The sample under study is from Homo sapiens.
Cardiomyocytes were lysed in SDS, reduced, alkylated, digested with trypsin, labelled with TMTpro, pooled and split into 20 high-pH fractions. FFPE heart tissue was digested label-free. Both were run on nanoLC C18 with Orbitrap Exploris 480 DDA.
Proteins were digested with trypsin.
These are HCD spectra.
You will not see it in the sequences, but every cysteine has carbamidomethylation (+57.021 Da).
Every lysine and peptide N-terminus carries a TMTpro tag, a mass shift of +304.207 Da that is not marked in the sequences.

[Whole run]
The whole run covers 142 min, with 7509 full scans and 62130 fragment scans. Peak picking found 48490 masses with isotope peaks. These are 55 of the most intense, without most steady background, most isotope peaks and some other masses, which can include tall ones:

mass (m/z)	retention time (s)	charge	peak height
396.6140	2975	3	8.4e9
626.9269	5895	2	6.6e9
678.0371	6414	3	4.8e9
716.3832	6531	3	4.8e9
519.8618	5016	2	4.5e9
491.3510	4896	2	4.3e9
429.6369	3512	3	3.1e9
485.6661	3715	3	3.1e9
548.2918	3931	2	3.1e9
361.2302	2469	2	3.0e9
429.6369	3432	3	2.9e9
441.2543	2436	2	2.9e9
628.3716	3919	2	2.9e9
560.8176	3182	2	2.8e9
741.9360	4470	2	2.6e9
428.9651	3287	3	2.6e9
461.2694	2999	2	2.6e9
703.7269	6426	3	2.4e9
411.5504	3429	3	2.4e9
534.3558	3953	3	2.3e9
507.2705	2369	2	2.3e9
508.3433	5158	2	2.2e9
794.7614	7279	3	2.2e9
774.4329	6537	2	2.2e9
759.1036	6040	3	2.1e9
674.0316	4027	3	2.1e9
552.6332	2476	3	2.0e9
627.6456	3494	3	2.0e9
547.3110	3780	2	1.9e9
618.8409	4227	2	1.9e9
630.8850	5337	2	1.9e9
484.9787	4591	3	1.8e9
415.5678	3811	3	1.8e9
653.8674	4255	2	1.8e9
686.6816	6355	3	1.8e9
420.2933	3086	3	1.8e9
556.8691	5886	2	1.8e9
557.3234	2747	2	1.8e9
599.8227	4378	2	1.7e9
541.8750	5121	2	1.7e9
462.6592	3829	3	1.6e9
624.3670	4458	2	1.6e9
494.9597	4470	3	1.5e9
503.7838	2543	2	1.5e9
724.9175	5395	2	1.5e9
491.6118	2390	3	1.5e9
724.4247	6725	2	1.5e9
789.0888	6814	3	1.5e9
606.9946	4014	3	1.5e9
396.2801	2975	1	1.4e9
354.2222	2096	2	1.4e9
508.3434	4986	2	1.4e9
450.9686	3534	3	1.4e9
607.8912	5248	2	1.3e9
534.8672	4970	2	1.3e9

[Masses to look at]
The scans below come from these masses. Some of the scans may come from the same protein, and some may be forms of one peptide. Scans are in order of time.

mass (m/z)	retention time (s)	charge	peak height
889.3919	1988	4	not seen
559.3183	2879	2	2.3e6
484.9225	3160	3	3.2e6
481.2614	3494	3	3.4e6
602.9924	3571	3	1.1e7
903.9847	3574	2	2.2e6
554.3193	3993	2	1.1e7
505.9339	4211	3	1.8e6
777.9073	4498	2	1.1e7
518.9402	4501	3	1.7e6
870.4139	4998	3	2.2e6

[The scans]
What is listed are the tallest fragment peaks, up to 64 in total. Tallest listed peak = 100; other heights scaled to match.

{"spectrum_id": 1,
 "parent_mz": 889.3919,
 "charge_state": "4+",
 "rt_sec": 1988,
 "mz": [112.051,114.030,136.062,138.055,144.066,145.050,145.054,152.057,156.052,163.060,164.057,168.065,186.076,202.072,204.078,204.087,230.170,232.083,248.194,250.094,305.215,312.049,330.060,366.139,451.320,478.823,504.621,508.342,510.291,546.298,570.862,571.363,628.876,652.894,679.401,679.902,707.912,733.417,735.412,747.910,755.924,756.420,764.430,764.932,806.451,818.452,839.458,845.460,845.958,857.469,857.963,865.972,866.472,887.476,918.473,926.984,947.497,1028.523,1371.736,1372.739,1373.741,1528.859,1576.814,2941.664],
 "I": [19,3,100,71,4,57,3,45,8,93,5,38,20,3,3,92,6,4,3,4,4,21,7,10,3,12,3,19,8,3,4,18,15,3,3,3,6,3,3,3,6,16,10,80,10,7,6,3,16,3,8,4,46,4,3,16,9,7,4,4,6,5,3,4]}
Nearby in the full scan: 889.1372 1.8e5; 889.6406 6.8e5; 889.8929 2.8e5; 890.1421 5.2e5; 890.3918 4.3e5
Top hit: not identified

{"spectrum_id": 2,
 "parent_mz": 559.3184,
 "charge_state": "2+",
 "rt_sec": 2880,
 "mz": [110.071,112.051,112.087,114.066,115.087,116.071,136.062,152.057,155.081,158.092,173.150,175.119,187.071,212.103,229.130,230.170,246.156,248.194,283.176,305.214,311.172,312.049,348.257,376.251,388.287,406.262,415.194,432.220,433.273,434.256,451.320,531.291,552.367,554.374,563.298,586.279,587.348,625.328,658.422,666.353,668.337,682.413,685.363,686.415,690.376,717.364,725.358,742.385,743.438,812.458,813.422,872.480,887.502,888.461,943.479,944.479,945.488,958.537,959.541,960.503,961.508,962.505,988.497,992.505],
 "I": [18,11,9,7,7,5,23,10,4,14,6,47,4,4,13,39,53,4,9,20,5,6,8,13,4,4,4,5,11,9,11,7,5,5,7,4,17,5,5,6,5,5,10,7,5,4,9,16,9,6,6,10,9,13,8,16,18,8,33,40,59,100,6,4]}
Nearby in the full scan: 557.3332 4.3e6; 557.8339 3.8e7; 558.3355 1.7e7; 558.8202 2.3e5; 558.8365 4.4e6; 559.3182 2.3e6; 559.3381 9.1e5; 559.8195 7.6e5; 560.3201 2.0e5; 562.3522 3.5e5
Top hit: AGPGVGEAR, 99%
From: Coiled-coil domain-containing protein 8 (CCDC8, Q9H0W5)
Labelled peaks: 175.119 y1 +R, 246.156 y2 +A, 432.220 y4 +GE, 531.291 y5 +V, 685.363 y7 +PG, 742.385 y8 +G, 376.251 b1 +A, 433.273 b2 +G, 587.348 b4 +PG, 686.415 b5 +V, 743.438 b6 +G, 872.480 b7 +E, 158.092 y1-NH3, 229.130 y2-NH3, 415.194 y4-NH3, 668.337 y7-NH3, 725.358 y8-NH3, 348.257 a1, 658.422 a5, 212.103 internal GPG, 311.172 internal GPGV, 112.087 imm. R-NH3, 305.214 intact tag

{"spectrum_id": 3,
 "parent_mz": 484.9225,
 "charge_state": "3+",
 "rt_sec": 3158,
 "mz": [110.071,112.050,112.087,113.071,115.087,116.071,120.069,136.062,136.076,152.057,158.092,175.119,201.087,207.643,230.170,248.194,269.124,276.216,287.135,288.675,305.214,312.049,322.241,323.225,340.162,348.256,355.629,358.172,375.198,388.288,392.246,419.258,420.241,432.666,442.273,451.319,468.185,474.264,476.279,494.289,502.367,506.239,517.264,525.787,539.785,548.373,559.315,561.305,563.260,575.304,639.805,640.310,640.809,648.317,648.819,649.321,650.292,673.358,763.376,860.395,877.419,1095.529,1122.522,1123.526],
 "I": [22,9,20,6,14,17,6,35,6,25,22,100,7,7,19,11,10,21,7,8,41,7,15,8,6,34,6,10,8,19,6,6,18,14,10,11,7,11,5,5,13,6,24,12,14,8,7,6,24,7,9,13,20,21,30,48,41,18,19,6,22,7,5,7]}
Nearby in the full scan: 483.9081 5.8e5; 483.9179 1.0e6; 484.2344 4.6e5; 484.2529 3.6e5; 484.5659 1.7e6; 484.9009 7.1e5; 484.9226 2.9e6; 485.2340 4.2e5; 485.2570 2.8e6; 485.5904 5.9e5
Top hit: DRNLSGMAER, 99%
From: E3 ubiquitin-protein ligase makorin-2 (MKRN2, Q9H000)
Labelled peaks: 175.119 y1 +R, 375.198 y3 +AE, 506.239 y4 +M, 563.260 y5 +G, 650.292 y6 +S, 763.376 y7 +L, 877.419 y8 +N, 517.264 y9^2 +R, 420.241 b1 +D, 288.675 b2^2 +R, 474.264 b6^2, 539.785 b7^2 +M, 575.304 b8^2 +A, 158.092 y1-NH3, 287.135 y2-NH3, 358.172 y3-NH3, 860.395 y8-NH3, 559.315 b2-NH3, 673.358 b3-NH3, 392.246 a1, 112.087 imm. R-NH3, 305.214 intact tag

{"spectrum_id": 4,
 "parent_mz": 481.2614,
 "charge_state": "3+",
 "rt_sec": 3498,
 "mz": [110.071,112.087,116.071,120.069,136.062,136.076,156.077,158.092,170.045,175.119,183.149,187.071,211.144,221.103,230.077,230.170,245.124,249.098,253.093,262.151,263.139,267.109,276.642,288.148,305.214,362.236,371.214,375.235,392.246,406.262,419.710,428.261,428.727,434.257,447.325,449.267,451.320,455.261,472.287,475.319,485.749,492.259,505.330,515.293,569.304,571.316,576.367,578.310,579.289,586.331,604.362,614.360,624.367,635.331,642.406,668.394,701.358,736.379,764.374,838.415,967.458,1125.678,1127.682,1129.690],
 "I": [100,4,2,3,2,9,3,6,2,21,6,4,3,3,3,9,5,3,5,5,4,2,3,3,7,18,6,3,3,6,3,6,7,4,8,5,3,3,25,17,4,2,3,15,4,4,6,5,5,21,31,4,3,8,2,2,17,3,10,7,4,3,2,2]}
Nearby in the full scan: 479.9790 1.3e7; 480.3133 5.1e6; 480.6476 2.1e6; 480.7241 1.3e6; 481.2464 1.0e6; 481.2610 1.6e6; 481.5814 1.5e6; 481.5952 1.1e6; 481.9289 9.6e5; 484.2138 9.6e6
Top hit: GIEHDNPISR, 99%
From: Transformation/transcription domain-associated protein (TRRAP, Q9Y4A5)
Labelled peaks: 175.119 y1 +R, 262.151 y2 +S, 375.235 y3 +I, 472.287 y4 +P, 586.331 y5 +N, 701.358 y6 +D, 838.415 y7 +H, 419.710 y7^2, 967.458 y8 +E, 362.236 b1 +G, 475.319 b2 +I, 604.362 b3 +E, 371.214 b4^2 +H, 428.727 b5^2 +D, 485.749 b6^2 +N, 158.092 y1-NH3, 245.124 y2-NH3, 455.261 y4-NH3, 569.304 y5-NH3, 447.325 a2, 576.367 a3, 183.149 internal PI-CO, 211.144 internal PI, 230.077 internal DN, 249.098 internal EH-H2O, 253.093 internal HD, 267.109 internal EH, 110.071 imm. H, 112.087 imm. R-NH3, 305.214 intact tag
Probable second peptide in the scan: SGEGEVSGLM(ox)R (3+, m/z 481.25): 449.267 b2, 492.259 y4, 578.310 b3, 579.289 y5, 635.331 b4, 764.374 b5

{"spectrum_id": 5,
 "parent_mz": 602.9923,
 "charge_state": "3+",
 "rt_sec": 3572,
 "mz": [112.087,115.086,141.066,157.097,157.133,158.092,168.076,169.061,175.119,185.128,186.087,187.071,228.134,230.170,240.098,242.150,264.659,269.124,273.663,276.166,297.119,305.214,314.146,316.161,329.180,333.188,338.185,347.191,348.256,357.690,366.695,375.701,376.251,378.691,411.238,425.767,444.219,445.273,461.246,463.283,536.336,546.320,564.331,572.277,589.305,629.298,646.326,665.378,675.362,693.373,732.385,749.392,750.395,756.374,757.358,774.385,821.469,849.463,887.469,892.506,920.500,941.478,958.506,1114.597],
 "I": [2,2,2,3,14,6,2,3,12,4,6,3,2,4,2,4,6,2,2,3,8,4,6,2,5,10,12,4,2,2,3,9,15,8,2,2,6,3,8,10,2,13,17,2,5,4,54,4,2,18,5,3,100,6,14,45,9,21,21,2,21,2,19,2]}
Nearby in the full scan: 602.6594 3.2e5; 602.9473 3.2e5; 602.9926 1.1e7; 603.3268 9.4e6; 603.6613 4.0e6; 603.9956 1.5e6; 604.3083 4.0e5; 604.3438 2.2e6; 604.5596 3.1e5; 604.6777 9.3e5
Top hit: ASTEGVAIQGQQGTR, 99%
From: Nuclear pore complex protein Nup205 (NUP205, Q92621)
Labelled peaks: 175.119 y1 +R, 276.166 y2 +T, 333.188 y3 +G, 461.246 y4 +Q, 589.305 y5 +Q, 646.326 y6 +G, 774.385 y7 +Q, 887.469 y8 +I, 958.506 y9 +A, 1114.597 y11 +GV, 376.251 b1 +A, 463.283 b2 +S, 564.331 b3 +T, 693.373 b4 +E, 750.395 b5 +G, 849.463 b6 +V, 920.500 b7 +A, 158.092 y1-NH3, 316.161 y3-NH3, 444.219 y4-NH3, 572.277 y5-NH3, 629.298 y6-NH3, 756.374 y7-H2O, 757.358 y7-NH3, 378.691 y7-H2O^2, 941.478 y9-NH3, 445.273 b2-H2O, 546.320 b3-H2O, 675.362 b4-H2O, 732.385 b5-H2O, 348.256 a1, 536.336 a3, 665.378 a4, 821.469 a6, 892.506 a7, 157.097 internal GV, 157.133 internal AI-CO, 169.061 internal EG-H2O, 185.128 internal AI, 186.087 internal QG, 187.071 internal EG, 228.134 internal GVA, 242.150 internal IQ, 314.146 internal QGQ, 112.087 imm. R-NH3, 305.214 intact tag

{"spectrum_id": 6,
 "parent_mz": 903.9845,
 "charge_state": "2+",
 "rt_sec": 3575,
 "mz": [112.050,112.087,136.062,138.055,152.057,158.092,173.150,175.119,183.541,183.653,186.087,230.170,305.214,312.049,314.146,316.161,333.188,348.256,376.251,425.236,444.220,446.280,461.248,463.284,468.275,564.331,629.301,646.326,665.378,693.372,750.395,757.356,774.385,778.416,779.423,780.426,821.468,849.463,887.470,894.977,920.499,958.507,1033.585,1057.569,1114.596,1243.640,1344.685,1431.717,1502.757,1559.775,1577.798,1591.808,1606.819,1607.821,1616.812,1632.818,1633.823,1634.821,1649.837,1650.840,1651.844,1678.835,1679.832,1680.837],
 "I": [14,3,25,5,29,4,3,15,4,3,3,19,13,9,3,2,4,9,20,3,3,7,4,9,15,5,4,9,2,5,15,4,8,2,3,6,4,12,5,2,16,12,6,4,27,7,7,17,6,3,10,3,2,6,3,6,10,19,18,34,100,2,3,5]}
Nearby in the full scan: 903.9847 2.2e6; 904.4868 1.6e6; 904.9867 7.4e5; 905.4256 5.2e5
Same neutral mass as scan 5, in a different charge state and at about the same time. Recurring here: that scan's y1, y3, y4, y6, y7, y8, y9 and y11.
Top hit: ASTEGVAIQGQQGTR, 99%
From: Nuclear pore complex protein Nup205 (NUP205, Q92621)
Labelled peaks: 175.119 y1 +R, 333.188 y3 +GT, 461.248 y4 +Q, 646.326 y6 +GQ, 774.385 y7 +Q, 887.470 y8 +I, 958.507 y9 +A, 1057.569 y10 +V, 1114.596 y11 +G, 1243.640 y12 +E, 1344.685 y13 +T, 1431.717 y14 +S, 376.251 b1 +A, 463.284 b2 +S, 564.331 b3 +T, 693.372 b4 +E, 750.395 b5 +G, 849.463 b6 +V, 920.499 b7 +A, 1033.585 b8 +I, 158.092 y1-NH3, 316.161 y3-NH3, 444.220 y4-NH3, 629.301 y6-NH3, 757.356 y7-NH3, 348.256 a1, 665.378 a4, 821.468 a6, 894.977 prec-H2O^2, 314.146 internal QGQ, 112.087 imm. R-NH3, 305.214 intact tag

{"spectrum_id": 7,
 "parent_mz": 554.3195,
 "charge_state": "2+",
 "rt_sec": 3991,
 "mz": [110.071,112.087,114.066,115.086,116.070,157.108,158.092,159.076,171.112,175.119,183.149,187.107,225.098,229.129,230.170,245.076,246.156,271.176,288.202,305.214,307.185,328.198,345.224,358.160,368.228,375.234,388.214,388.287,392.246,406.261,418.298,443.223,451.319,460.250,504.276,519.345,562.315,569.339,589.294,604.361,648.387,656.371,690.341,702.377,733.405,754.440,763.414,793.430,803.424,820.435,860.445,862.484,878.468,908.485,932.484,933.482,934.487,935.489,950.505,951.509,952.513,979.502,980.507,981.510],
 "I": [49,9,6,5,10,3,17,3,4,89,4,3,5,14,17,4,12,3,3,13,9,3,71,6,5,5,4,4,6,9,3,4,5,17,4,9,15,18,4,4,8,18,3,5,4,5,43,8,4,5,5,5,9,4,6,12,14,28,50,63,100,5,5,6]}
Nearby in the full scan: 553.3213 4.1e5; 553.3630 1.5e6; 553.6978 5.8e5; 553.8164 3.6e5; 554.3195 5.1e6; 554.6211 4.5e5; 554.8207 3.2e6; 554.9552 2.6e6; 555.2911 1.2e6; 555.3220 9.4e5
Top hit: TLEDVAR, 99%
From: Coiled-coil domain-containing protein 8 (CCDC8, Q9H0W5)
Labelled peaks: 175.119 y1 +R, 246.156 y2 +A, 345.224 y3 +V, 460.250 y4 +D, 589.294 y5 +E, 702.377 y6 +L, 406.261 b1 +T, 519.345 b2 +L, 648.387 b3 +E, 763.414 b4 +D, 862.484 b5 +V, 157.108 y1-H2O, 158.092 y1-NH3, 229.129 y2-NH3, 328.198 y3-NH3, 443.223 y4-NH3, 358.160 internal LED, 112.087 imm. R-NH3, 305.214 intact tag

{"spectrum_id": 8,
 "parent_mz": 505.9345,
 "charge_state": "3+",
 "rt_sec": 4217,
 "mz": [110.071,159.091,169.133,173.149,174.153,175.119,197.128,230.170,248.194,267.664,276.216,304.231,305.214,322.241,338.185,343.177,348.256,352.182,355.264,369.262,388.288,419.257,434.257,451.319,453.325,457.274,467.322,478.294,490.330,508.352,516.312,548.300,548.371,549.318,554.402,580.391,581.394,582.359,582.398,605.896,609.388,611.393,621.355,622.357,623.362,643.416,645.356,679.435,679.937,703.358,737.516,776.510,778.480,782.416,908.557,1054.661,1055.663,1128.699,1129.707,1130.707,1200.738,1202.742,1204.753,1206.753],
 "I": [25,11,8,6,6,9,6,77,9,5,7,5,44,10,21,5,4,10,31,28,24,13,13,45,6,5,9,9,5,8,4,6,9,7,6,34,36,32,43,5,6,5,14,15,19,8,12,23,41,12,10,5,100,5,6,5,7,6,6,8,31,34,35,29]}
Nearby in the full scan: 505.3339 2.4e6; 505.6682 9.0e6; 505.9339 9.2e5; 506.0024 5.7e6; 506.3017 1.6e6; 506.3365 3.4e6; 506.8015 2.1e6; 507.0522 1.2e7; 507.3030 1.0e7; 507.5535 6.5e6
Top hit: ENWHEEVLR, 90%
From: Transformation/transcription domain-associated protein (TRRAP, Q9Y4A5)
Labelled peaks: 175.119 y1 +R, 516.312 y4 +EVL, 645.356 y5 +E, 782.416 y6 +H, 434.257 b1 +E, 548.300 b2 +N, 369.262 y3-H2O, 110.071 imm. H, 159.091 imm. W, 305.214 intact tag

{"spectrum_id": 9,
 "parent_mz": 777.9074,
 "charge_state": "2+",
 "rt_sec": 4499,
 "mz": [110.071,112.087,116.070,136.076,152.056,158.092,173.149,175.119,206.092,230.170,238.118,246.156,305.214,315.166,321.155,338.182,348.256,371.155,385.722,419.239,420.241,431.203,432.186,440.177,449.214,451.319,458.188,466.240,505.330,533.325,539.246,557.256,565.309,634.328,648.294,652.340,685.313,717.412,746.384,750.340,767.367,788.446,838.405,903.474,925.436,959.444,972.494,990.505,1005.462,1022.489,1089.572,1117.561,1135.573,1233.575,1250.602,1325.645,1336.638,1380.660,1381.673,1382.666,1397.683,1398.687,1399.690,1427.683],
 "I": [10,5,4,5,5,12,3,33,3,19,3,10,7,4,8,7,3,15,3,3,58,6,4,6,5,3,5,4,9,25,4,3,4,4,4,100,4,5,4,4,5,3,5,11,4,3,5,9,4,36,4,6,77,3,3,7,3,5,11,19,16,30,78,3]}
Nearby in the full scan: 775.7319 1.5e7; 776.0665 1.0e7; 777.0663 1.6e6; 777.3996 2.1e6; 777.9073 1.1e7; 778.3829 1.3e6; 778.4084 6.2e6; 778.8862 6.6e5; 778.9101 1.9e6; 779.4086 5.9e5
Top hit: DLPSADSVQYR, 99%
From: Nuclear pore complex protein Nup205 (NUP205, Q92621)
Labelled peaks: 175.119 y1 +R, 338.182 y2 +Y, 466.240 y3 +Q, 565.309 y4 +V, 652.340 y5 +S, 767.367 y6 +D, 838.405 y7 +A, 925.436 y8 +S, 1022.489 y9 +P, 1135.573 y10 +L, 420.241 b1 +D, 533.325 b2 +L, 717.412 b4 +PS, 788.446 b5 +A, 903.474 b6 +D, 990.505 b7 +S, 1089.572 b8 +V, 158.092 y1-NH3, 321.155 y2-NH3, 449.214 y3-NH3, 634.328 y5-H2O, 750.340 y6-NH3, 1005.462 y9-NH3, 1117.561 y10-H2O, 972.494 b7-H2O, 505.330 a2, 315.166 internal SVQ, 371.155 internal PSAD, 458.188 internal PSADS, 557.256 internal PSADSV, 112.087 imm. R-NH3, 136.076 imm. Y, 305.214 intact tag

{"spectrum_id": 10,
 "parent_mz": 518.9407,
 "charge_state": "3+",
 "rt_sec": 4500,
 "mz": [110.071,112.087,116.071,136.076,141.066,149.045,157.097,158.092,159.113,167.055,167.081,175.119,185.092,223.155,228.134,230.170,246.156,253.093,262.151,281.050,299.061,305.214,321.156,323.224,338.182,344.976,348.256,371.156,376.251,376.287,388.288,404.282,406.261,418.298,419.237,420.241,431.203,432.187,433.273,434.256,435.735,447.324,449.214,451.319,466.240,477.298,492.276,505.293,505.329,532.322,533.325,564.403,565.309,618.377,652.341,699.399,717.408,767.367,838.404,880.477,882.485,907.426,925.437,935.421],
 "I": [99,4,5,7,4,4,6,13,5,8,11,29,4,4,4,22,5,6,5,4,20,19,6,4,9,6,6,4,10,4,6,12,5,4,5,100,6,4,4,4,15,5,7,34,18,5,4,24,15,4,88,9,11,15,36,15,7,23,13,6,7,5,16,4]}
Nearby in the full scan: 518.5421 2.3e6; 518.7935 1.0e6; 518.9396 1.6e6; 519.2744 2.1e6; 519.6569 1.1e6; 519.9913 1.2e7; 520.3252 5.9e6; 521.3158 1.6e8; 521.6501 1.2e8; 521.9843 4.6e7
Same neutral mass as scan 9, in a different charge state and at about the same time. Recurring here: that scan's y1, y2, y3, y4, y5, y6, y7 and y8.
Top hit: DLPSADSVQYR, 99%
From: Nuclear pore complex protein Nup205 (NUP205, Q92621)
Labelled peaks: 175.119 y1 +R, 338.182 y2 +Y, 466.240 y3 +Q, 565.309 y4 +V, 652.341 y5 +S, 767.367 y6 +D, 838.404 y7 +A, 925.437 y8 +S, 420.241 b1 +D, 533.325 b2 +L, 717.408 b4 +PS, 158.092 y1-NH3, 321.156 y2-NH3, 449.214 y3-NH3, 907.426 y8-H2O, 699.399 b4-H2O, 505.329 a2, 157.097 internal PS-CO, 167.081 internal PS-H2O, 185.092 internal PS, 228.134 internal VQ, 371.156 internal PSAD, 112.087 imm. R-NH3, 136.076 imm. Y, 305.214 intact tag

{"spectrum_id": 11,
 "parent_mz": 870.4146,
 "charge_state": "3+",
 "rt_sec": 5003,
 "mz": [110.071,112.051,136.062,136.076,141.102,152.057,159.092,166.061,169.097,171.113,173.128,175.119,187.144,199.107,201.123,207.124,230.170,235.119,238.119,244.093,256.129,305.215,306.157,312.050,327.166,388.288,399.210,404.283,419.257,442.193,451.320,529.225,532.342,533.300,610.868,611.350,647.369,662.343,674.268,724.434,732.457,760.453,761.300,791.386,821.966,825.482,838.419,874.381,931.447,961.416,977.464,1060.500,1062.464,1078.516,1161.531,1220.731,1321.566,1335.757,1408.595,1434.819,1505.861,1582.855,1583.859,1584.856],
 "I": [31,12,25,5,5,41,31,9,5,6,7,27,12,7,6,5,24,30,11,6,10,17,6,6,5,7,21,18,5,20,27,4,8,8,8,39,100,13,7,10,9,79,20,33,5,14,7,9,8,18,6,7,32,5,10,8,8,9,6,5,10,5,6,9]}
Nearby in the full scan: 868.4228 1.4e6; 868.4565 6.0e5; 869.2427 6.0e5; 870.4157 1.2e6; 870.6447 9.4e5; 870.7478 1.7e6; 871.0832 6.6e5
Top hit: VQDIPTGADSCVTSLSCDSHR, 99%
From: Regulatory-associated protein of mTOR (RPTOR, Q8N122)
Labelled peaks: 175.119 y1 +R, 399.210 y3 +SH, 674.268 y5 +CD, 761.300 y6 +S, 874.381 y7 +L, 961.416 y8 +S, 1062.464 y9 +T, 1161.531 y10 +V, 1321.566 y11 +C, 1408.595 y12 +S, 404.283 b1 +V, 532.342 b2 +Q, 647.369 b3 +D, 760.453 b4 +I, 732.457 a4, 171.113 internal PT-CO, 173.128 internal VT-CO, 199.107 internal PT, 201.123 internal VT, 238.119 internal PTG-H2O, 244.093 internal QD, 256.129 internal PTG, 327.166 internal PTGA, 442.193 internal PTGAD, 529.225 internal PTGADS, 110.071 imm. H, 305.215 intact tag
Probable second peptide in the scan: NNEEWTVDSCTECHCQNSVTICK (4+, m/z 870.64): 451.320 y1, 533.300 b2, 611.350 y2, 662.343 b3, 724.434 y3, 791.386 b4, 825.482 y4, 977.464 b5, 1078.516 b6

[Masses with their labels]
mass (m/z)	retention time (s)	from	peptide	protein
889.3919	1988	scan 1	unknown	-
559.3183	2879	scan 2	AGPGVGEAR	CCDC8
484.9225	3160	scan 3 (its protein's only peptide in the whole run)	DRNLSGMAER	MKRN2 (rests on one peptide)
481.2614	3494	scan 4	GIEHDNPISR	TRRAP
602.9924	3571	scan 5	ASTEGVAIQGQQGTR	NUP205
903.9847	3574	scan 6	ASTEGVAIQGQQGTR	NUP205
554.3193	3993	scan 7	TLEDVAR	CCDC8
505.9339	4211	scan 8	ENWHEEVLR	TRRAP
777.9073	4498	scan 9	DLPSADSVQYR	NUP205
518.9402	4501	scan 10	DLPSADSVQYR	NUP205
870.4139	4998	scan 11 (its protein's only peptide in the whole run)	VQDIPTGADSCVTSLSCDSHR	RPTOR (rests on one peptide)

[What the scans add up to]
- Scans 2 and 7: 2 peptides of Coiled-coil domain-containing protein 8 (CCDC8, Q9H0W5). These scans cover residues 51-57 and 217-225 of its 538 residues.
- Scans 4 and 8: 2 peptides of Transformation/transcription domain-associated protein (TRRAP, Q9Y4A5). These scans cover residues 3330-3338 and 3605-3614 of its 3859 residues.
- Scans 5, 6, 9 and 10: 2 peptides of Nuclear pore complex protein Nup205 (NUP205, Q92621). These scans cover residues 70-84 and 572-582 of its 2012 residues.